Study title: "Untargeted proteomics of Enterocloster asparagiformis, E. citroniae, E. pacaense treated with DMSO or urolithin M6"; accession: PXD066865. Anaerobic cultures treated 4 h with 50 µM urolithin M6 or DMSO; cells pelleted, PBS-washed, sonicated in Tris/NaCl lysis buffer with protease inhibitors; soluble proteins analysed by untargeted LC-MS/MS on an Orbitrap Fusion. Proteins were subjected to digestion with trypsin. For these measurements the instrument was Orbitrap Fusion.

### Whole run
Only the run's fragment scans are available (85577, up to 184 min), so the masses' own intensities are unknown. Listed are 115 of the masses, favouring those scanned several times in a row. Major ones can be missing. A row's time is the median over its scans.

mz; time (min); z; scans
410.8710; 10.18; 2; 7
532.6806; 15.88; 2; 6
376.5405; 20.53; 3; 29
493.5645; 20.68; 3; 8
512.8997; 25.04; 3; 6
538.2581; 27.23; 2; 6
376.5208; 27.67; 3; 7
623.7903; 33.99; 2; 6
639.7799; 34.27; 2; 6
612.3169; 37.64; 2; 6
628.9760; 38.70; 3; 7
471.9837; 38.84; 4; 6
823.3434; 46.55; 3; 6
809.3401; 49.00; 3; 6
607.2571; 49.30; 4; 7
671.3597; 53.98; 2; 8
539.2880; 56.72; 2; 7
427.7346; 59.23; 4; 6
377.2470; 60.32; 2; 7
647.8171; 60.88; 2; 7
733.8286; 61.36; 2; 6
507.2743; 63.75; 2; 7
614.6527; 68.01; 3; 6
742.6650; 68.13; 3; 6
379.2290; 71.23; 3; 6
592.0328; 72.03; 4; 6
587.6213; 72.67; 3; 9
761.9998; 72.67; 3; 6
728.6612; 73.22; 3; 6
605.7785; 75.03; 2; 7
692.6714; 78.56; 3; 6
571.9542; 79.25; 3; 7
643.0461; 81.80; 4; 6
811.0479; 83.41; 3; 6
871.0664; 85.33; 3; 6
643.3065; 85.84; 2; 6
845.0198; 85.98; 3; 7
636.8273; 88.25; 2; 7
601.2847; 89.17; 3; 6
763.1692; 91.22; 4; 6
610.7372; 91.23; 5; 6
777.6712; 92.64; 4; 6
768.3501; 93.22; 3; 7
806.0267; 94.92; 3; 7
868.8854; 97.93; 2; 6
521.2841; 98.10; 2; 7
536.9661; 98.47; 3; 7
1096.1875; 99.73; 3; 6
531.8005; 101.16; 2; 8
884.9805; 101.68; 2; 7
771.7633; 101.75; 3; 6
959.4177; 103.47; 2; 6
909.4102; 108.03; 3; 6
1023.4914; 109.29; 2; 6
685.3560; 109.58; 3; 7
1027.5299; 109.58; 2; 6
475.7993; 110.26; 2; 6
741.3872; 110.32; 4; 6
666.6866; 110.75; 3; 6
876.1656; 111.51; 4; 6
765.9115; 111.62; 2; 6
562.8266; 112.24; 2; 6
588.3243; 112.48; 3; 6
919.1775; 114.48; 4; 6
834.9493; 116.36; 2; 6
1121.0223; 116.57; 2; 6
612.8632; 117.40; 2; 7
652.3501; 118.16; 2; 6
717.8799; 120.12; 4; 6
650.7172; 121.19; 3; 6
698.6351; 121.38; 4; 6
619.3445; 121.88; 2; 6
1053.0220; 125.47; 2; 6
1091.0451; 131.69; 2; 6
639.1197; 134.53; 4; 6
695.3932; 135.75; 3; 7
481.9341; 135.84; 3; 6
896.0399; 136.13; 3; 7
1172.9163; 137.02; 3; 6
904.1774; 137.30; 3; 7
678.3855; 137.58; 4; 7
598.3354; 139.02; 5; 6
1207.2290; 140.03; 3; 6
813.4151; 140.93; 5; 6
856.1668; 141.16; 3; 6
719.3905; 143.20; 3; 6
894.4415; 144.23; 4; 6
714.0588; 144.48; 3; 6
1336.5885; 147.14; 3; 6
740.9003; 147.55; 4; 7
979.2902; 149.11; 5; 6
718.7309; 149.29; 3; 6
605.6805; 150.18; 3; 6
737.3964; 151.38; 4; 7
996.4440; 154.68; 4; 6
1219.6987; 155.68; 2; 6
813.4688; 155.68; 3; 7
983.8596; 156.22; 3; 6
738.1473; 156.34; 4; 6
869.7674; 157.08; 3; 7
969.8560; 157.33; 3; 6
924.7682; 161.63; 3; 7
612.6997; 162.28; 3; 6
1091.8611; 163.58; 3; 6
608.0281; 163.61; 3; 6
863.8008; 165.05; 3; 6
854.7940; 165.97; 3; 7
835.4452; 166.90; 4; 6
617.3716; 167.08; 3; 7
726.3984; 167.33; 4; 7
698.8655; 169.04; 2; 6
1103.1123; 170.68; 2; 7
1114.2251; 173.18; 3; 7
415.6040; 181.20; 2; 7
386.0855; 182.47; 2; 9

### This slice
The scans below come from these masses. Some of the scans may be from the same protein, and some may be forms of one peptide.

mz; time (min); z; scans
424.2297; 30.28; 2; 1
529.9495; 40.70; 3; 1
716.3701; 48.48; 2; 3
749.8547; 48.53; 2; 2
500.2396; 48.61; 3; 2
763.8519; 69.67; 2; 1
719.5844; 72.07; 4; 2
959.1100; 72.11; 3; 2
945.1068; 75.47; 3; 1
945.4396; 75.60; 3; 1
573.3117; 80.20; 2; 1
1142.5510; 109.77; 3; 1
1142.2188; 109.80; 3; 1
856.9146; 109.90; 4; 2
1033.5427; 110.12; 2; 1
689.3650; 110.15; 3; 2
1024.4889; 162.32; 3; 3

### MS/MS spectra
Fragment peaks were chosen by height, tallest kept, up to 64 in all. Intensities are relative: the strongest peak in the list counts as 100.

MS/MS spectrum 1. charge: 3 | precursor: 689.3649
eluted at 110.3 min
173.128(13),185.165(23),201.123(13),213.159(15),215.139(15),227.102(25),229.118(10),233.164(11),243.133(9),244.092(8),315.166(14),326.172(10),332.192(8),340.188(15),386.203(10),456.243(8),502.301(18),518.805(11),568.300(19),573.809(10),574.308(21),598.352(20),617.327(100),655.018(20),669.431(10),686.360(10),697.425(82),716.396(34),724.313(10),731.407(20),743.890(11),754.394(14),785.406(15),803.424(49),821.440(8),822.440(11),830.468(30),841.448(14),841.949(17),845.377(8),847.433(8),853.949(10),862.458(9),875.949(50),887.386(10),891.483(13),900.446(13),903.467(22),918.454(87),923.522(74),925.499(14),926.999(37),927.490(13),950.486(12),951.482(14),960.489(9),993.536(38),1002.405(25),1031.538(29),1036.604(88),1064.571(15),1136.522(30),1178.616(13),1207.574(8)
Peptide candidates:
  AGDVVEGTVDSIKPYGAFIK (fairly high)
Source protein: a variant or close relative of S1 RNA-binding domain-containing protein (ABID13_001865, A0A3E2VE16, Enterocloster citroniae)
Peak assignments:
* 244.092 = b3
* 518.805 = y9(2+)
* 853.949 = y16-NH3(2+)
* 862.458 = y16(2+)
* 903.467 = y17-NH3(2+)
* 923.522 = y8
* 951.482 = b19-H2O(2+)
* 960.489 = b19(2+)
* 1036.604 = y9

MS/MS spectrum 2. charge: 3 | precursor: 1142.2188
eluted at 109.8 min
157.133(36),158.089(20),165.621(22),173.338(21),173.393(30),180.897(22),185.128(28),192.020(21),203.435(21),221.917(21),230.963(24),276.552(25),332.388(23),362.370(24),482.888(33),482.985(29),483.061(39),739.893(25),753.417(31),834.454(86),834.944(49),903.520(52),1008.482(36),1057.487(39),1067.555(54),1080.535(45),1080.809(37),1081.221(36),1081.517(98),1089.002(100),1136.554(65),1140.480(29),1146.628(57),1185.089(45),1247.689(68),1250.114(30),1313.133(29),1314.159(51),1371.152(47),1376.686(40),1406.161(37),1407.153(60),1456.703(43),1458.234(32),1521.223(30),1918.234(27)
Peptide candidates:
  ALAEQTADQEAHETFDYKETGSVSTGLGDLLK (fairly high)
Source protein: a variant or close relative of S1 RNA-binding domain-containing protein (ABID13_001865, A0A3E2VE16, Enterocloster citroniae)
Peak assignments:
* 157.133 = a2
* 185.128 = b2
* 834.454 = y16(2+)
* 903.520 = y9
* 1057.487 = b10
* 1080.535 = y20(2+)
* 1136.554 = p-NH3(3+)
* 1146.628 = y12
* 1247.689 = y13
* 1313.133 = y24(2+)
* 1406.161 = y26(2+)
* 1456.703 = y27(2+)

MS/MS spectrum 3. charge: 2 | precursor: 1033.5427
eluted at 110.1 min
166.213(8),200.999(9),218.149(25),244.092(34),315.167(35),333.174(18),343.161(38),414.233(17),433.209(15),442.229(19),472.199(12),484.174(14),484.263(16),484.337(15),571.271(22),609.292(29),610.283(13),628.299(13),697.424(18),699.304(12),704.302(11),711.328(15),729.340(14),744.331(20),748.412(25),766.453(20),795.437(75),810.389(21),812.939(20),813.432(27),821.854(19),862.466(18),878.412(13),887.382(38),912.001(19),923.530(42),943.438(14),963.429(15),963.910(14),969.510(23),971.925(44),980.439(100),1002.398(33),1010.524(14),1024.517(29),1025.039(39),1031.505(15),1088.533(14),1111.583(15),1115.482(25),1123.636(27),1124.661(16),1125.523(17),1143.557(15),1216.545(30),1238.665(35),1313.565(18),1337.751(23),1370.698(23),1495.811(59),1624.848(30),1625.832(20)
Same neutral mass as scan 1, at another charge and at about the same time. Shared peaks include that scan's b3, y8 and y16(2+).
Peptide candidates:
  AGDVVEGTVDSIKPYGAFIK (high)
Source protein: a variant or close relative of S1 RNA-binding domain-containing protein (ABID13_001865, A0A3E2VE16, Enterocloster citroniae)
Peak assignments:
* 244.092 = b3
* 315.167 = a4
* 343.161 = b4
* 414.233 = a5
* 442.229 = b5
* 571.271 = b6
* 610.283 = b7-H2O
* 628.299 = b7
* 711.328 = b8-H2O
* 729.340 = b8
* 748.412 = y14(2+)
* 795.437 = y7
* 810.389 = b9-H2O
* 812.939 = y15(2+)
* 862.466 = y16(2+)
* 912.001 = y17(2+)
* 923.530 = y8
* 943.438 = b10
* 969.510 = y18(2+)
* 1025.039 = p-NH3(2+)
* 1123.636 = y10
* 1125.523 = b12-H2O
* 1143.557 = b12
* 1238.665 = y11
* 1337.751 = y12
* 1495.811 = y14
* 1624.848 = y15

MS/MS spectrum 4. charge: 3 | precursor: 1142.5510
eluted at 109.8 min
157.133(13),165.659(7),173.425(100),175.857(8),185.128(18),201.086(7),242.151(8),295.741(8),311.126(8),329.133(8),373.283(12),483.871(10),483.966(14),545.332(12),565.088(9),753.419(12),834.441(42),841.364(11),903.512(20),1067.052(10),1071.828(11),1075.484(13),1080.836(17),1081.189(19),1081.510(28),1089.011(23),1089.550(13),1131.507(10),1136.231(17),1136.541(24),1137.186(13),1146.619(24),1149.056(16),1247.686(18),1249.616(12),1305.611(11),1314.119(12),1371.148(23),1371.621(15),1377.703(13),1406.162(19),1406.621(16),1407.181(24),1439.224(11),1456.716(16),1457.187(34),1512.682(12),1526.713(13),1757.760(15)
Peptide candidates:
  ALAEQTADQEAHETFDYKETGSVSTGLGDLLK at M+1 (fairly high)
Source protein: a variant or close relative of S1 RNA-binding domain-containing protein (ABID13_001865, A0A3E2VE16, Enterocloster citroniae)
Peak assignments:
* 157.133 = a2
* 185.128 = b2
* 373.283 = y3
* 545.332 = y5
* 834.441 = y16(2+)
* 903.512 = y9
* 1080.836 = y30(3+)
* 1131.507 = b20-NH3(2+)
* 1136.231 = p-H2O(3+)
* 1136.541 = p-NH3(3+)
* 1146.619 = y12
* 1149.056 = y21(2+)
* 1247.686 = y13
* 1406.162 = y26(2+)
* 1456.716 = y27(2+)
* 1526.713 = b29(2+)
* 1757.760 = b16

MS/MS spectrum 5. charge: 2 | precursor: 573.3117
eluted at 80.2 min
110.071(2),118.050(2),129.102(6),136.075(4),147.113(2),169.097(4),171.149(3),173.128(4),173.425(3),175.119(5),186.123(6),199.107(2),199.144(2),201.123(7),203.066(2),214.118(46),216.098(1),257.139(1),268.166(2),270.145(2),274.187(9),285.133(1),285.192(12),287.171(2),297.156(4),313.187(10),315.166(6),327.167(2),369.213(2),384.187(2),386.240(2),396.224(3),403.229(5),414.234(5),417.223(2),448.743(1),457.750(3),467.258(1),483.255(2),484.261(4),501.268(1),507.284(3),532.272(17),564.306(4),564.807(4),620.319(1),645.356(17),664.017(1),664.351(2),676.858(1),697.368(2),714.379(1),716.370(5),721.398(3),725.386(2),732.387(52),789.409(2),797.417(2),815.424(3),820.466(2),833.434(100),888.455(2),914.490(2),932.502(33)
Peptide candidates:
  GGVVTSLEEVR (high)
Source protein: a variant or close relative of S1 RNA-binding domain-containing protein (ABID13_001865, A0A3E2VE16, Enterocloster citroniae)
Peak assignments:
* 171.149 = VV-CO internal
* 173.128 = VT-CO internal
* 175.119 = y1
* 186.123 = a3
* 199.144 = VV internal
* 201.123 = VT internal
* 214.118 = b3
* 274.187 = y2
* 285.192 = a4
* 313.187 = b4
* 386.240 = a5
* 396.224 = b5-H2O
* 403.229 = y3
* 414.234 = b5
* 417.223 = y7(2+)
* 457.750 = y8-H2O(2+)
* 483.255 = b6-H2O
* 501.268 = b6
* 507.284 = y9-H2O(2+)
* 532.272 = y4
* 564.306 = p-H2O(2+)
* 564.807 = p-H2O(2+) 13C
* 645.356 = y5
* 714.379 = y6-H2O
* 725.386 = b8-H2O
* 732.387 = y6
* 815.424 = y7-H2O
* 833.434 = y7
* 914.490 = y8-H2O
* 932.502 = y8

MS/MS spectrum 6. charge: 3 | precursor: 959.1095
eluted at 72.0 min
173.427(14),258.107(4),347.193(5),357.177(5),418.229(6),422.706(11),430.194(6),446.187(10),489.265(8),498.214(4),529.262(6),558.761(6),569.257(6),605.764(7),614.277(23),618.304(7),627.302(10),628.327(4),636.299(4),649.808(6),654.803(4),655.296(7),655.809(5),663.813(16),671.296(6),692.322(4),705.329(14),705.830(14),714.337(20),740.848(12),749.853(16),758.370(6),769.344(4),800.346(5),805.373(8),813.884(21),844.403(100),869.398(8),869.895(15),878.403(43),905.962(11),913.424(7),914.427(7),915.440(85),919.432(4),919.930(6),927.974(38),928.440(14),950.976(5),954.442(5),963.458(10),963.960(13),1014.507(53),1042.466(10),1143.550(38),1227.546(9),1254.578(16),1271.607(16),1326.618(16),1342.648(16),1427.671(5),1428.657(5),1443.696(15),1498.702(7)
Peptide candidates:
  [Acetyl]-SEEM[Oxidation]NKELEGQVTAQEVAPEEAAAEK (low)
  SEEM[Oxidation]NK[Acetyl]ELEGQVTAQEVAPEEAAAEK (very low)
Source protein: S1 RNA-binding domain-containing protein (ABID13_001865, A0A3E2VE16, Enterocloster citroniae)
Peak assignments under the best match:
* 258.107 = QE internal
* 347.193 = y3
* 357.177 = QEV internal
* 418.229 = y4
* 422.706 = y8(2+)
* 430.194 = TAQE internal
* 489.265 = y5
* 498.214 = PEEAA internal
* 569.257 = PEEAAA internal
* 618.304 = y6
* 627.302 = y12-H2O(2+)
* 844.403 = y8
* 915.440 = y9
* 1014.507 = y10
* 1143.550 = y11
* 1254.578 = y12-NH3
* 1271.607 = y12
* 1342.648 = y13
* 1443.696 = y14

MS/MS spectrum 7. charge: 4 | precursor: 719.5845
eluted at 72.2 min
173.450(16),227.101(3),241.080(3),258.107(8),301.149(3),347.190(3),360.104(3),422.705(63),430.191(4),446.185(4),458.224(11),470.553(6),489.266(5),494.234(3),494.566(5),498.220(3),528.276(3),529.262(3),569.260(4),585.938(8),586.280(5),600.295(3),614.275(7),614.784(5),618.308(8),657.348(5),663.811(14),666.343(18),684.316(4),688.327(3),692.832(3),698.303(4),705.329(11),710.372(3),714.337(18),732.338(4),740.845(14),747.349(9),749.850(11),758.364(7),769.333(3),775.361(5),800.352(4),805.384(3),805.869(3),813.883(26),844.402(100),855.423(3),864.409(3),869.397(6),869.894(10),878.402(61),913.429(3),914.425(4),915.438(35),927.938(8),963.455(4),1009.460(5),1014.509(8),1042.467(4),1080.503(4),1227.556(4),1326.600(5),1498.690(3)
Peptide candidates:
  [Acetyl]-SEEM[Oxidation]NKELEGQVTAQEVAPEEAAAEK (fairly high)
Source protein: S1 RNA-binding domain-containing protein (ABID13_001865, A0A3E2VE16, Enterocloster citroniae)
Peak assignments:
* 227.101 = PE internal
* 241.080 = b2-H2O
* 258.107 = QE internal
* 301.149 = TAQ internal
* 347.190 = y3
* 422.705 = y8(2+)
* 430.191 = TAQE internal
* 458.224 = y9(2+)
* 489.266 = y5
* 498.220 = PEEAA internal
* 600.295 = y6-H2O
* 618.308 = y6
* 747.349 = y7
* 844.402 = y8
* 855.423 = y17-H2O(2+)
* 915.438 = y9
* 1014.509 = y10

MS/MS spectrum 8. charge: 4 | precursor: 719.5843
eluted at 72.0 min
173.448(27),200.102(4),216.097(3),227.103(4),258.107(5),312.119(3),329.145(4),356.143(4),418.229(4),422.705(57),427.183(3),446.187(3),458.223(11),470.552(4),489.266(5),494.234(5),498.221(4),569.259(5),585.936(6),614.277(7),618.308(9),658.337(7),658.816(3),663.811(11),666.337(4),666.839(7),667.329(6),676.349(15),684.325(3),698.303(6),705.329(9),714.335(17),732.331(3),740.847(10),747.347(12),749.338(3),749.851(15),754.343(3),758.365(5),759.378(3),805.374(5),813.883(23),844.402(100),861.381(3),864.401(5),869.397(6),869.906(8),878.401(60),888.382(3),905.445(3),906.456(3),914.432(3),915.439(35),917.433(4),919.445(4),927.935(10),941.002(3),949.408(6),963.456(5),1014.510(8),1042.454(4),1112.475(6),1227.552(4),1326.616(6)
Same precursor as scan 7 and at about the same time. The peaks in common include that scan's y5, y6, y7, y8, y8(2+), y9, y9(2+) and y10.
Peptide candidates:
  [Acetyl]-SEEM[Oxidation]NKELEGQVTAQEVAPEEAAAEK (fairly high)
Source protein: S1 RNA-binding domain-containing protein (ABID13_001865, A0A3E2VE16, Enterocloster citroniae)
Peak assignments:
* 329.145 = AQE internal
* 356.143 = PEE internal
* 418.229 = y4
* 422.705 = y8(2+)
* 427.183 = APEE internal
* 458.223 = y9(2+)
* 489.266 = y5
* 498.221 = PEEAA internal
* 569.259 = PEEAAA internal
* 618.308 = y6
* 747.347 = y7
* 844.402 = y8
* 915.439 = y9
* 1014.510 = y10

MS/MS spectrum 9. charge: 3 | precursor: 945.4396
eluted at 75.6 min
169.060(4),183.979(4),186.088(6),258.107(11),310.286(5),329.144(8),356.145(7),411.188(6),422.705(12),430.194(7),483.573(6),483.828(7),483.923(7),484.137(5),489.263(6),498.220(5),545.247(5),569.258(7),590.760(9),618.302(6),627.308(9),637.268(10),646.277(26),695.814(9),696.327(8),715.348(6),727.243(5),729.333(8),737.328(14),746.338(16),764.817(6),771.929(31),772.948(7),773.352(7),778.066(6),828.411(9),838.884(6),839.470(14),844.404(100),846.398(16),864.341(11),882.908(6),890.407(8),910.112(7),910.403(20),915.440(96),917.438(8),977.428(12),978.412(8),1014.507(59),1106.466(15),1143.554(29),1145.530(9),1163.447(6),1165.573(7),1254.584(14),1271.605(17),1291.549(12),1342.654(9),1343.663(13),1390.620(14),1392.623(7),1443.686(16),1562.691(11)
Peptide candidates:
  SEEM[Oxidation]NKELEGQVTAQEVAPEEAAAEK at M+1 (high)
Source protein: S1 RNA-binding domain-containing protein (ABID13_001865, A0A3E2VE16, Enterocloster citroniae)
Peak assignments:
* 186.088 = GQ internal
* 258.107 = QE internal
* 329.144 = AQE internal
* 356.145 = PEE internal
* 422.705 = y8(2+)
* 430.194 = TAQE internal
* 489.263 = y5
* 498.220 = PEEAA internal
* 569.258 = PEEAAA internal
* 618.302 = y6
* 627.308 = y12-H2O(2+)
* 637.268 = b11-H2O(2+)
* 646.277 = b11(2+)
* 695.814 = b12(2+)
* 729.333 = y7-H2O
* 737.328 = b13-H2O(2+)
* 746.338 = b13(2+)
* 773.352 = b14-NH3(2+)
* 844.404 = y8
* 864.341 = b7
* 910.403 = b16(2+)
* 915.440 = y9
* 977.428 = b8
* 1014.507 = y10
* 1106.466 = b9
* 1143.554 = y11
* 1254.584 = y12-NH3
* 1271.605 = y12
* 1291.549 = b11
* 1342.654 = y13
* 1343.663 = y13 13C
* 1390.620 = b12
* 1443.686 = y14
* 1562.691 = b14

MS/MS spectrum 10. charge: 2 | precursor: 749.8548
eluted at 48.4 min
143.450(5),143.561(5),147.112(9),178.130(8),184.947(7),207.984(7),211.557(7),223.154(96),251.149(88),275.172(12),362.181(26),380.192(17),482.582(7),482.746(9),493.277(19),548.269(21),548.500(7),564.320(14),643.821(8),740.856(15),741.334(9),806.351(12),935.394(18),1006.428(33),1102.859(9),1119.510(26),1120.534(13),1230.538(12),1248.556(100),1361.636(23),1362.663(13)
Peptide candidates:
  HIELAEEESGEGAK (high)
Source protein: a variant or close relative of S1 RNA-binding domain-containing protein (ABID13_001865, A0A3E2VE16, Enterocloster citroniae)
Peak assignments:
* 147.112 = y1
* 223.154 = a2
* 251.149 = b2
* 275.172 = y3
* 362.181 = b3-H2O
* 380.192 = b3
* 493.277 = b4
* 548.269 = y6
* 564.320 = b5
* 740.856 = p-H2O(2+)
* 741.334 = p-NH3(2+)
* 806.351 = y8
* 935.394 = y9
* 1006.428 = y10
* 1119.510 = y11
* 1230.538 = y12-H2O
* 1248.556 = y12
* 1361.636 = y13

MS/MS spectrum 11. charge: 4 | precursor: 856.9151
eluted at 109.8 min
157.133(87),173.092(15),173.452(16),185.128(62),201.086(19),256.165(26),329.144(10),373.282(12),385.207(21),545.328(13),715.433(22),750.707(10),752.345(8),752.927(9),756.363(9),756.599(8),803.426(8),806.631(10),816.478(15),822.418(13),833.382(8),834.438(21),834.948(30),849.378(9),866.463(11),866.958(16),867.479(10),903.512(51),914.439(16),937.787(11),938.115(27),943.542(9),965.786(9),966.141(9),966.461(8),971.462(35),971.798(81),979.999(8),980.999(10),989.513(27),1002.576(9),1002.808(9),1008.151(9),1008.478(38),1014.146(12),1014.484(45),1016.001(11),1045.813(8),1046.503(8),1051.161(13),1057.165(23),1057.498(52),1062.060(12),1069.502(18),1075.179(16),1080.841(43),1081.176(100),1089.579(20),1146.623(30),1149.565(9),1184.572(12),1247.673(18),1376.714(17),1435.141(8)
Same neutral mass as scan 2, in a different charge state and at about the same time. The peaks in common include scan 2's b2, b10, y9, y12, y13 and y16(2+).
Peptide candidates:
  ALAEQTADQEAHETFDYKETGSVSTGLGDLLK (high)
Source protein: a variant or close relative of S1 RNA-binding domain-containing protein (ABID13_001865, A0A3E2VE16, Enterocloster citroniae)
Peak assignments:
* 157.133 = a2
* 173.092 = TA internal
* 185.128 = b2
* 201.086 = AE internal
* 256.165 = b3
* 329.144 = AEQ internal
* 373.282 = y3
* 385.207 = b4
* 545.328 = y5
* 715.433 = y7
* 752.927 = y15(2+)
* 816.478 = y8
* 834.438 = y16(2+)
* 834.948 = y16(2+) 13C
* 903.512 = y9
* 937.787 = y26(3+)
* 938.115 = y26(3+) 13C
* 971.462 = y27(3+)
* 971.798 = y27(3+) 13C
* 1002.576 = y10
* 1014.146 = y28(3+)
* 1016.001 = y19(2+)
* 1057.165 = y29(3+)
* 1057.498 = b10
* 1080.841 = y30(3+)
* 1081.176 = y30(3+) 13C
* 1146.623 = y12
* 1184.572 = y22(2+)
* 1247.673 = y13
* 1376.714 = y14

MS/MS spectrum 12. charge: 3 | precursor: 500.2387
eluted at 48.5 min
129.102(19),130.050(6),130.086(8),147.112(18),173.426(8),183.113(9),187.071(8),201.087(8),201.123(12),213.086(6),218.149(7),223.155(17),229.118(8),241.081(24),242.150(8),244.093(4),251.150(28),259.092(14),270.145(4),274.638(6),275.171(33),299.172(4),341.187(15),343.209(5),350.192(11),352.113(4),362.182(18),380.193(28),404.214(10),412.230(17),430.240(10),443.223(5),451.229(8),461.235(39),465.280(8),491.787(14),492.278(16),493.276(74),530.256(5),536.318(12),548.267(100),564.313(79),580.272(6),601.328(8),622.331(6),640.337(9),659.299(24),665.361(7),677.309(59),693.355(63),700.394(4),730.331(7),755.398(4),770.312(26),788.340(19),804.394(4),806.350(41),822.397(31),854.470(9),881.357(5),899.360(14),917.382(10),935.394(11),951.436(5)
Same neutral mass as scan 10, at another charge and at about the same time. Shared peaks include that scan's b3, b4, b5, y1, y3, y6, y8 and y9.
Peptide candidates:
  HIELAEEESGEGAK (high)
Source protein: a variant or close relative of S1 RNA-binding domain-containing protein (ABID13_001865, A0A3E2VE16, Enterocloster citroniae)
Peak assignments:
* 129.102 = y1-H2O
* 130.086 = y1-NH3
* 147.112 = y1
* 187.071 = GE internal
* 201.087 = AE internal
* 201.123 = y2-NH3
* 218.149 = y2
* 223.155 = a2
* 241.081 = EE-H2O internal
* 244.093 = GEG internal
* 251.150 = b2
* 259.092 = EE internal
* 274.638 = y6(2+)
* 275.171 = y3
* 362.182 = b3-H2O
* 380.193 = b3
* 404.214 = y4
* 443.223 = y5-H2O
* 461.235 = y5
* 465.280 = a4
* 493.276 = b4
* 530.256 = y6-H2O
* 536.318 = a5
* 548.267 = y6
* 564.313 = b5
* 659.299 = y7-H2O
* 665.361 = a6
* 677.309 = y7
* 693.355 = b6
* 788.340 = y8-H2O
* 804.394 = b7-H2O
* 806.350 = y8
* 822.397 = b7
* 917.382 = y9-H2O
* 935.394 = y9
* 951.436 = b8

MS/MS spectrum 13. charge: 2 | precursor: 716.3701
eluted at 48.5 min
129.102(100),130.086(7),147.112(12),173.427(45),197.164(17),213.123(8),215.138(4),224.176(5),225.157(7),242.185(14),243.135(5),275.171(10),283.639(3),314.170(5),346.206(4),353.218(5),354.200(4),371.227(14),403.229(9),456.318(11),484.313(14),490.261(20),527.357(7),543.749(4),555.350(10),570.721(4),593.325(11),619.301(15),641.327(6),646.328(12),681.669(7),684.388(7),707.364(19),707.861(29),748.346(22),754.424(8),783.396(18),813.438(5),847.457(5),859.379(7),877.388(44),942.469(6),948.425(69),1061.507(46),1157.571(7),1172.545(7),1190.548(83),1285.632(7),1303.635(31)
Peptide candidates:
  KIELAEEESGAGAK (high)
Source protein: S1 RNA-binding domain-containing protein (ABID13_001865, A0A3E2VE16, Enterocloster citroniae)
Peak assignments:
* 129.102 = y1-H2O
* 130.086 = y1-NH3
* 147.112 = y1
* 215.138 = IE-CO internal
* 224.176 = b2-H2O
* 225.157 = b2-NH3
* 242.185 = b2
* 243.135 = IE internal
* 275.171 = y3
* 314.170 = ELA internal
* 346.206 = y4
* 353.218 = b3-H2O
* 354.200 = b3-NH3
* 371.227 = b3
* 403.229 = y5
* 456.318 = a4
* 484.313 = b4
* 490.261 = y6
* 527.357 = a5
* 555.350 = b5
* 619.301 = y7
* 684.388 = b6
* 707.364 = p-H2O(2+)
* 707.861 = p-NH3(2+)
* 748.346 = y8
* 813.438 = b7
* 859.379 = y9-H2O
* 877.388 = y9
* 942.469 = b8
* 948.425 = y10
* 1061.507 = y11
* 1157.571 = b11
* 1172.545 = y12-H2O
* 1190.548 = y12
* 1285.632 = b13
* 1303.635 = y13

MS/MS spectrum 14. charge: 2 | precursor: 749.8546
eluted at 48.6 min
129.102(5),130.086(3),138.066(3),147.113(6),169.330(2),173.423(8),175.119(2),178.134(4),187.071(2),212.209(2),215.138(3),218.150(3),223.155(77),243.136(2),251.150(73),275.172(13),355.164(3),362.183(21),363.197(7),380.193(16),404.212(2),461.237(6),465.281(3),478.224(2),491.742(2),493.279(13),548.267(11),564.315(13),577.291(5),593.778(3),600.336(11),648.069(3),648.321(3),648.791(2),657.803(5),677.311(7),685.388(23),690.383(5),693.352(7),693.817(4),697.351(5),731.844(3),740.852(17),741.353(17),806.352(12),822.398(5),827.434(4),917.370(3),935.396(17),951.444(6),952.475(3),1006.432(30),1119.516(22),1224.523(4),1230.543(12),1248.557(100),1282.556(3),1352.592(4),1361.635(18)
The same neutral mass as scan 12, in a different charge state and at about the same time. Shared peaks include that scan's y2, y3, y4, y5, y6, y7, y8 and y9.
Peptide candidates:
  HIELAEEESGEGAK (high)
Source protein: a variant or close relative of S1 RNA-binding domain-containing protein (ABID13_001865, A0A3E2VE16, Enterocloster citroniae)
Peak assignments:
* 129.102 = y1-H2O
* 130.086 = y1-NH3
* 147.113 = y1
* 187.071 = GE internal
* 215.138 = IE-CO internal
* 218.150 = y2
* 223.155 = a2
* 243.136 = IE internal
* 251.150 = b2
* 275.172 = y3
* 362.183 = b3-H2O
* 380.193 = b3
* 404.212 = y4
* 461.237 = y5
* 465.281 = a4
* 493.279 = b4
* 548.267 = y6
* 564.315 = b5
* 677.311 = y7
* 693.352 = b6
* 740.852 = p-H2O(2+)
* 741.353 = p-H2O(2+) 13C
* 806.352 = y8
* 822.398 = b7
* 935.396 = y9
* 951.444 = b8
* 1006.432 = y10
* 1119.516 = y11
* 1230.543 = y12-H2O
* 1248.557 = y12
* 1352.592 = b13
* 1361.635 = y13

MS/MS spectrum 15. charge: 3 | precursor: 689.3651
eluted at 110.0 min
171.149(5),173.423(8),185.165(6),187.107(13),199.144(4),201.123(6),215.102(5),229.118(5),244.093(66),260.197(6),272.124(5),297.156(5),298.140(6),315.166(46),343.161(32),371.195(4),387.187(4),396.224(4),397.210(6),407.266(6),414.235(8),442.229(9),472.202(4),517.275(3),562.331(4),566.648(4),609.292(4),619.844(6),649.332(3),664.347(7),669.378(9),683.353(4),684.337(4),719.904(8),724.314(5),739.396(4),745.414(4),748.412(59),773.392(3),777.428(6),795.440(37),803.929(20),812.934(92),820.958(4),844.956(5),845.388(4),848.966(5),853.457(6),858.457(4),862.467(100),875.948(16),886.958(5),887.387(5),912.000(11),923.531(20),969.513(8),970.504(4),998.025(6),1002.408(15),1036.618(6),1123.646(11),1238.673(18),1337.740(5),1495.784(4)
The same precursor as scan 1 and at about the same time. Shared peaks include scan 1's b3, y8, y9 and y16(2+).
Peptide candidates:
  AGDVVEGTVDSIKPYGAFIK (high)
Source protein: a variant or close relative of S1 RNA-binding domain-containing protein (ABID13_001865, A0A3E2VE16, Enterocloster citroniae)
Peak assignments:
* 171.149 = VV-CO internal
* 187.107 = DV-CO internal
* 199.144 = VV internal
* 201.123 = TV internal
* 215.102 = DV internal
* 229.118 = VE internal
* 244.093 = b3
* 260.197 = y2
* 272.124 = GDV internal
* 315.166 = a4
* 343.161 = b4
* 371.195 = GDVV internal
* 387.187 = VEGT internal
* 407.266 = y3
* 414.235 = a5
* 442.229 = b5
* 562.331 = y10(2+)
* 619.844 = y11(2+)
* 649.332 = PYGAFI internal
* 669.378 = y12(2+)
* 719.904 = y13(2+)
* 748.412 = y14(2+)
* 795.440 = y7
* 803.929 = y15-H2O(2+)
* 812.934 = y15(2+)
* 853.457 = y16-H2O(2+)
* 862.467 = y16(2+)
* 912.000 = y17(2+)
* 923.531 = y8
* 969.513 = y18(2+)
* 998.025 = y19(2+)
* 1036.618 = y9
* 1123.646 = y10
* 1238.673 = y11
* 1337.740 = y12

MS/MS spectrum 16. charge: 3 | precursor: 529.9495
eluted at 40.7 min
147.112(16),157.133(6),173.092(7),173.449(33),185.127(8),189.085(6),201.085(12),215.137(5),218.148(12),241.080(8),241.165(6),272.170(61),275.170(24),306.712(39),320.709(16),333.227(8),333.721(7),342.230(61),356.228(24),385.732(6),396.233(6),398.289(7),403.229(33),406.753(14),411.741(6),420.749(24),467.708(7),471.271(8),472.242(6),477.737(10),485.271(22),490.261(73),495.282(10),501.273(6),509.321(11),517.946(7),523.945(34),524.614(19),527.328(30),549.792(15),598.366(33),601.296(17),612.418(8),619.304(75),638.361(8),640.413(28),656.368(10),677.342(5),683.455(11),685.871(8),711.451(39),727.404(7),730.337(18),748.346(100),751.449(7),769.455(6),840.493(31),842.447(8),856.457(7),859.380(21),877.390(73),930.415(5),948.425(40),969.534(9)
Against scan 13, this peptide measures about 156.10 Da heavier. Recurring here: scan 13's y1, y3, y5, y6, y7, y8, y9 and y10. Shifted by that mass: that scan's b2 to 398.289 (b3 here), b3 to 527.328 (b4 here), b4 to 640.413 (b5 here), b5 to 711.451 (b6 here), b6 to 840.493 (b7 here).
Peptide candidates:
  RKIELAEEESGAGAK (high)
Source protein: S1 RNA-binding domain-containing protein (ABID13_001865, A0A3E2VE16, Enterocloster citroniae)
Peak assignments:
* 147.112 = y1
* 157.133 = LA-CO internal
* 173.092 = AE-CO internal
* 185.127 = LA internal
* 201.085 = AE internal
* 218.148 = y2
* 275.170 = y3
* 320.709 = b5(2+)
* 356.228 = b6(2+)
* 398.289 = b3
* 403.229 = y5
* 411.741 = b7-H2O(2+)
* 420.749 = b7(2+)
* 485.271 = b8(2+)
* 490.261 = y6
* 509.321 = b4-H2O
* 523.945 = p-H2O(3+)
* 527.328 = b4
* 549.792 = b9(2+)
* 601.296 = y7-H2O
* 612.418 = a5
* 619.304 = y7
* 640.413 = b5
* 683.455 = a6
* 711.451 = b6
* 730.337 = y8-H2O
* 748.346 = y8
* 840.493 = b7
* 859.380 = y9-H2O
* 877.390 = y9
* 930.415 = y10-H2O
* 948.425 = y10
* 969.534 = b8

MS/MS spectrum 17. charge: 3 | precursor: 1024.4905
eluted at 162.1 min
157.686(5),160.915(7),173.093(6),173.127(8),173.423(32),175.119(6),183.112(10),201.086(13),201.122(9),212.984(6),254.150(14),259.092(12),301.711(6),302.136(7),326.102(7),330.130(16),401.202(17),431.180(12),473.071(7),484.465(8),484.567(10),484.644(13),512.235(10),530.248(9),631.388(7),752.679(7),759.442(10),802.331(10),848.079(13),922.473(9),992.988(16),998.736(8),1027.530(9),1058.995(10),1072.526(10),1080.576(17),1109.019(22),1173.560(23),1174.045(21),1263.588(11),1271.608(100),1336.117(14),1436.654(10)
Peptide candidates:
  VTAEEPVETMEDFAAELEASYQTLNKR (fairly high)
Source protein: S1 RNA-binding domain-containing protein (ABID13_001865, A0A3E2VE16, Enterocloster citroniae)
Peak assignments:
* 173.093 = TA internal
* 173.127 = a2
* 175.119 = y1
* 183.112 = b2-H2O
* 201.086 = AE internal
* 201.122 = b2
* 254.150 = b3-H2O
* 259.092 = EE internal
* 302.136 = TAE internal
* 330.130 = AEE internal
* 401.202 = b4
* 512.235 = b5-H2O
* 530.248 = b5
* 631.388 = y5
* 759.442 = y6
* 992.988 = y17(2+)
* 1080.576 = y9
* 1109.019 = y19(2+)
* 1173.560 = y20(2+)
* 1271.608 = y22(2+)
* 1336.117 = y23(2+)

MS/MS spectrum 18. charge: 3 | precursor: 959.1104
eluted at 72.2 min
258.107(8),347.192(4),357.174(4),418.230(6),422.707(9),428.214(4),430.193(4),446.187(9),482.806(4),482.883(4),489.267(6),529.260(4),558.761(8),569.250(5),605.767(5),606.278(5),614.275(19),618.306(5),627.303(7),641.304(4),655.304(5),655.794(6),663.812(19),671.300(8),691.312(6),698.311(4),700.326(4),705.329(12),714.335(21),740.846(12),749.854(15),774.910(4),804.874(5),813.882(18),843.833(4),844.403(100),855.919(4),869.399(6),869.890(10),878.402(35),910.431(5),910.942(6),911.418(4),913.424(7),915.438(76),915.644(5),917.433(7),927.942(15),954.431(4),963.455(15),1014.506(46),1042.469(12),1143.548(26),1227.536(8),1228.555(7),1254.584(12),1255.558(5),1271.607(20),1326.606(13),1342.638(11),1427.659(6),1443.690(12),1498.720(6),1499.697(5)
Same neutral mass as scan 7, at another charge and at about the same time. The peaks in common include that scan's y3, y5, y6, y8, y8(2+), y9 and y10.
Peptide candidates:
  [Acetyl]-SEEM[Oxidation]NKELEGQVTAQEVAPEEAAAEK (medium)
  SEEM[Oxidation]NK[Acetyl]ELEGQVTAQEVAPEEAAAEK (very low)
Source protein: S1 RNA-binding domain-containing protein (ABID13_001865, A0A3E2VE16, Enterocloster citroniae)
Peak assignments under the best match:
* 258.107 = QE internal
* 347.192 = y3
* 357.174 = QEV internal
* 418.230 = y4
* 422.707 = y8(2+)
* 428.214 = LEGQ internal
* 430.193 = TAQE internal
* 489.267 = y5
* 569.250 = PEEAAA internal
* 618.306 = y6
* 627.303 = y12-H2O(2+)
* 844.403 = y8
* 915.438 = y9
* 1014.506 = y10
* 1143.548 = y11
* 1254.584 = y12-NH3
* 1271.607 = y12
* 1342.638 = y13
* 1443.690 = y14

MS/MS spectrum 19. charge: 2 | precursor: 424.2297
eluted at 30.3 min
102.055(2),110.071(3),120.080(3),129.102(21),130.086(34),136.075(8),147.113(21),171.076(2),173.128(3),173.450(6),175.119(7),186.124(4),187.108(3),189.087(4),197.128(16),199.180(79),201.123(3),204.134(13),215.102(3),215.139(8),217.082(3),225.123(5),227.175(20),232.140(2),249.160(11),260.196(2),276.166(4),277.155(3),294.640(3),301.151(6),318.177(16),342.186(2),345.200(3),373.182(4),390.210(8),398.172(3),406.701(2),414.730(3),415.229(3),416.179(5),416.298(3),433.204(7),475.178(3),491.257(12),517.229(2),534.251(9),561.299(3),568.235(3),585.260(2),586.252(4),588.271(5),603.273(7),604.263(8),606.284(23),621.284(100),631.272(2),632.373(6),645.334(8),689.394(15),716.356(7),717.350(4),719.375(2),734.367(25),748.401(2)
Peptide candidates:
  ILSTDNGK (high)
Source protein: a variant or close relative of S1 RNA-binding domain-containing protein (ABID13_001865, A0A3E2VE16, Enterocloster citroniae)
Peak assignments:
* 129.102 = y1-H2O
* 130.086 = y1-NH3
* 147.113 = y1
* 171.076 = ST-H2O internal
* 173.128 = LS-CO internal
* 186.124 = y2-H2O
* 187.108 = y2-NH3
* 189.087 = ST internal
* 199.180 = a2
* 201.123 = LS internal
* 204.134 = y2
* 217.082 = TD internal
* 227.175 = b2
* 301.151 = y3-NH3
* 318.177 = y3
* 415.229 = p-H2O(2+)
* 416.179 = y4-NH3
* 433.204 = y4
* 517.229 = y5-NH3
* 534.251 = y5
* 603.273 = y6-H2O
* 604.263 = y6-NH3
* 621.284 = y6
* 716.356 = y7-H2O
* 734.367 = y7

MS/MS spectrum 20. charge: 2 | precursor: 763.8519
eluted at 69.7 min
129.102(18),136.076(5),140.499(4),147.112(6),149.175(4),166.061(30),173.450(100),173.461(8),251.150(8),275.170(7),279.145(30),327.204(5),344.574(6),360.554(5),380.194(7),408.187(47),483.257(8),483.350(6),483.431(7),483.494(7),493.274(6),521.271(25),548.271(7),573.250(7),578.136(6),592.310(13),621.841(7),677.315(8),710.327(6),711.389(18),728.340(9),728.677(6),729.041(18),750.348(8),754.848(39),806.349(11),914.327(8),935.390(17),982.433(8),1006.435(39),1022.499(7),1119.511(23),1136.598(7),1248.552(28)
Against scan 10, this peptide measures about 27.99 Da heavier. Recurring here: that scan's y1, y3, y6, y8, y9, y10, y11 and y12. Moved by the same mass: scan 10's b2 to 279.145, b3 to 408.187, b4 to 521.271, b5 to 592.310.
Peptide candidates:
  [Formyl]-HIELAEEESGEGAK (fairly high)
Source protein: a variant or close relative of S1 RNA-binding domain-containing protein (ABID13_001865, A0A3E2VE16, Enterocloster citroniae)
Peak assignments:
* 129.102 = y1-H2O
* 147.112 = y1
* 166.061 = b1
* 251.150 = a2
* 275.170 = y3
* 279.145 = b2
* 380.194 = a3
* 408.187 = b3
* 493.274 = a4
* 521.271 = b4
* 548.271 = y6
* 592.310 = b5
* 677.315 = y7
* 754.848 = p-H2O(2+)
* 806.349 = y8
* 935.390 = y9
* 1006.435 = y10
* 1119.511 = y11
* 1248.552 = y12

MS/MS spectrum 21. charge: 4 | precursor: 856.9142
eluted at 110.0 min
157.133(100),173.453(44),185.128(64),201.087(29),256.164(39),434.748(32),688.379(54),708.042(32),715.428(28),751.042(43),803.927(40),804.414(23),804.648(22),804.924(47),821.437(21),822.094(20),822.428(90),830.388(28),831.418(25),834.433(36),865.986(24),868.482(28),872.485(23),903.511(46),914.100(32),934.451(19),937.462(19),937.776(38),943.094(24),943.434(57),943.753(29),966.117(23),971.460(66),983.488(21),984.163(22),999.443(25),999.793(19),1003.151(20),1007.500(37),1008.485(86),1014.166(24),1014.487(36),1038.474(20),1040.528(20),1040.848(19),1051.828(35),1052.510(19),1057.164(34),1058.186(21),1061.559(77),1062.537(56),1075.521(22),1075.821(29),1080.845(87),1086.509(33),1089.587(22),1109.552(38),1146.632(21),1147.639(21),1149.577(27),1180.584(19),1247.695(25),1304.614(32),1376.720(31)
Same precursor as scan 11 and at about the same time. Recurring here: scan 11's y12, y13, y14, y16(2+), y26(3+), y27(3+), y29(3+) and y30(3+).
Peptide candidates:
  ALAEQTADQEAHETFDYKETGSVSTGLGDLLK (fairly high)
Source protein: a variant or close relative of S1 RNA-binding domain-containing protein (ABID13_001865, A0A3E2VE16, Enterocloster citroniae)
Peak assignments:
* 157.133 = a2
* 185.128 = b2
* 256.164 = b3
* 715.428 = y7
* 834.433 = y16(2+)
* 903.511 = y9
* 914.100 = y25(3+)
* 937.776 = y26(3+)
* 971.460 = y27(3+)
* 1007.500 = y19-NH3(2+)
* 1057.164 = y29(3+)
* 1080.845 = y30(3+)
* 1146.632 = y12
* 1147.639 = y12 13C
* 1247.695 = y13
* 1304.614 = y24-NH3(2+)
* 1376.720 = y14

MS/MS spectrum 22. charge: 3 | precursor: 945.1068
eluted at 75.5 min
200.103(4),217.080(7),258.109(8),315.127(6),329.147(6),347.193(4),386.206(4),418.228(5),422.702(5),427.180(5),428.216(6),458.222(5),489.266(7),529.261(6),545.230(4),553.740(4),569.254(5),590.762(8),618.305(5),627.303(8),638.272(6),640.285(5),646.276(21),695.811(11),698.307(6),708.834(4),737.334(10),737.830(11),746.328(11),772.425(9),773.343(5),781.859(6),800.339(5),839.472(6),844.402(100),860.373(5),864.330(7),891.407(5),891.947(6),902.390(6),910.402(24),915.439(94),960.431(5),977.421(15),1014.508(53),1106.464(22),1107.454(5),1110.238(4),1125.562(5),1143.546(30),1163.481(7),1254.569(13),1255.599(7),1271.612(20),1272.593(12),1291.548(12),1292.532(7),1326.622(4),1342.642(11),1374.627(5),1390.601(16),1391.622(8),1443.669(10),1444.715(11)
Compared with scan 8, the neutral mass is about 42.01 Da lighter. Shared peaks include scan 8's y4, y5, y6, y8, y8(2+), y9, y9(2+) and y10.
Peptide candidates:
  SEEM[Oxidation]NKELEGQVTAQEVAPEEAAAEK (high)
Source protein: S1 RNA-binding domain-containing protein (ABID13_001865, A0A3E2VE16, Enterocloster citroniae)
Peak assignments:
* 200.103 = AQ internal
* 217.080 = b2
* 258.109 = QE internal
* 315.127 = EGQ internal
* 329.147 = AQE internal
* 347.193 = y3
* 418.228 = y4
* 422.702 = y8(2+)
* 427.180 = APEE internal
* 428.216 = LEGQ internal
* 458.222 = y9(2+)
* 489.266 = y5
* 545.230 = b9-NH3(2+)
* 553.740 = b9(2+)
* 569.254 = PEEAAA internal
* 618.305 = y6
* 627.303 = y12-H2O(2+)
* 646.276 = b11(2+)
* 695.811 = b12(2+)
* 737.334 = b13-H2O(2+)
* 737.830 = b13-NH3(2+)
* 746.328 = b13(2+)
* 773.343 = b14-NH3(2+)
* 781.859 = b14(2+)
* 800.339 = b7-CH4SO
* 844.402 = y8
* 864.330 = b7
* 910.402 = b16(2+)
* 915.439 = y9
* 977.421 = b8
* 1014.508 = y10
* 1106.464 = b9
* 1143.546 = y11
* 1163.481 = b10
* 1254.569 = y12-NH3
* 1271.612 = y12
* 1291.548 = b11
* 1342.642 = y13
* 1390.601 = b12
* 1443.669 = y14

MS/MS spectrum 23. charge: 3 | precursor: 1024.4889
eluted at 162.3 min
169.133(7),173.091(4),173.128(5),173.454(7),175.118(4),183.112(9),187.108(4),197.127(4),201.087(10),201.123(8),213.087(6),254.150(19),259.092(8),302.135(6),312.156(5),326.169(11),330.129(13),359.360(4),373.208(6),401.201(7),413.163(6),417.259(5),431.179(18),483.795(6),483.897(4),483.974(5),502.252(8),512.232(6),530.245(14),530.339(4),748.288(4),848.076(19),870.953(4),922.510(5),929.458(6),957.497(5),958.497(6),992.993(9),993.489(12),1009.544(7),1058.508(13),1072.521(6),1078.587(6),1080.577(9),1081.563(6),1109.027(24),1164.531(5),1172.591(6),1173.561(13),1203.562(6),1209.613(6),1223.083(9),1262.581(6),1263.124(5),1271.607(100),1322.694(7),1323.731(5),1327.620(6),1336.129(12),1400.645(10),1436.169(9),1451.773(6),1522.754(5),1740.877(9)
Same precursor as scan 17 and at about the same time. Shared peaks include scan 17's b5, y1, y9, y17(2+), y19(2+), y20(2+), y22(2+) and y23(2+).
Peptide candidates:
  VTAEEPVETMEDFAAELEASYQTLNKR (high)
Source protein: S1 RNA-binding domain-containing protein (ABID13_001865, A0A3E2VE16, Enterocloster citroniae)
Peak assignments:
* 169.133 = PV-CO internal
* 173.091 = TA internal
* 173.128 = a2
* 175.118 = y1
* 183.112 = b2-H2O
* 197.127 = PV internal
* 201.087 = AE internal
* 201.123 = b2
* 254.150 = b3-H2O
* 259.092 = EE internal
* 302.135 = TAE internal
* 326.169 = EPV internal
* 330.129 = AEE internal
* 373.208 = a4
* 401.201 = b4
* 417.259 = y3
* 431.179 = TAEE internal
* 502.252 = a5
* 512.232 = b5-H2O
* 530.245 = b5
* 530.339 = y4
* 870.953 = y15(2+)
* 922.510 = y7
* 992.993 = y17(2+)
* 993.489 = y17(2+) 13C
* 1009.544 = y8
* 1058.508 = y18(2+)
* 1080.577 = y9
* 1109.027 = y19(2+)
* 1164.531 = y20-H2O(2+)
* 1173.561 = y20(2+)
* 1209.613 = y10
* 1223.083 = y21(2+)
* 1262.581 = y22-H2O(2+)
* 1271.607 = y22(2+)
* 1322.694 = y11
* 1327.620 = y23-NH3(2+)
* 1336.129 = y23(2+)
* 1400.645 = y24(2+)
* 1436.169 = y25(2+)
* 1451.773 = y12
* 1740.877 = y15

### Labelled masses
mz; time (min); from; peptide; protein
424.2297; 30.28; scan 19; ILSTDNGK; a variant or close relative of S1 RNA-binding domain-containing protein (A0A3E2VE16)
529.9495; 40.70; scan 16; RKIELAEEESGAGAK; S1 RNA-binding domain-containing protein (A0A3E2VE16)
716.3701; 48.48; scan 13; KIELAEEESGAGAK; S1 RNA-binding domain-containing protein (A0A3E2VE16)
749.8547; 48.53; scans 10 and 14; HIELAEEESGEGAK; a variant or close relative of S1 RNA-binding domain-containing protein (A0A3E2VE16)
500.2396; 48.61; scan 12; HIELAEEESGEGAK; a variant or close relative of S1 RNA-binding domain-containing protein (A0A3E2VE16)
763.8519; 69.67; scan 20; [Formyl]-HIELAEEESGEGAK; a variant or close relative of S1 RNA-binding domain-containing protein (A0A3E2VE16)
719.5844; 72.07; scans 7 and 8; [Acetyl]-SEEM[Oxidation]NKELEGQVTAQEVAPEEAAAEK; S1 RNA-binding domain-containing protein (A0A3E2VE16)
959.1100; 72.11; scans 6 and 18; [Acetyl]-SEEM[Oxidation]NKELEGQVTAQEVAPEEAAAEK (site uncertain); S1 RNA-binding domain-containing protein (A0A3E2VE16)
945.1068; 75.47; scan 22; SEEM[Oxidation]NKELEGQVTAQEVAPEEAAAEK; S1 RNA-binding domain-containing protein (A0A3E2VE16)
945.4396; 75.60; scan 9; SEEM[Oxidation]NKELEGQVTAQEVAPEEAAAEK at M+1; S1 RNA-binding domain-containing protein (A0A3E2VE16)
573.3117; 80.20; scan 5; GGVVTSLEEVR; a variant or close relative of S1 RNA-binding domain-containing protein (A0A3E2VE16)
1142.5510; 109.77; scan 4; ALAEQTADQEAHETFDYKETGSVSTGLGDLLK at M+1; a variant or close relative of S1 RNA-binding domain-containing protein (A0A3E2VE16)
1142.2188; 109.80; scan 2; ALAEQTADQEAHETFDYKETGSVSTGLGDLLK; a variant or close relative of S1 RNA-binding domain-containing protein (A0A3E2VE16)
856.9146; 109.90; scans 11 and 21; ALAEQTADQEAHETFDYKETGSVSTGLGDLLK; a variant or close relative of S1 RNA-binding domain-containing protein (A0A3E2VE16)
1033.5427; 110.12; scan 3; AGDVVEGTVDSIKPYGAFIK; a variant or close relative of S1 RNA-binding domain-containing protein (A0A3E2VE16)
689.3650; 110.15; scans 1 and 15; AGDVVEGTVDSIKPYGAFIK; a variant or close relative of S1 RNA-binding domain-containing protein (A0A3E2VE16)
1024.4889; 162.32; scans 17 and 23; VTAEEPVETMEDFAAELEASYQTLNKR; S1 RNA-binding domain-containing protein (A0A3E2VE16)

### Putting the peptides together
- Scans 1, 2, 3, 4, 5, 6, 7, 8, 9, 10, 11, 12, 13, 14, 15, 16, 17, 18, 19, 20, 21, 22 and 23: 9 peptides of S1 RNA-binding domain-containing protein (ABID13_001865, A0A3E2VE16, Enterocloster citroniae) or of its close relatives.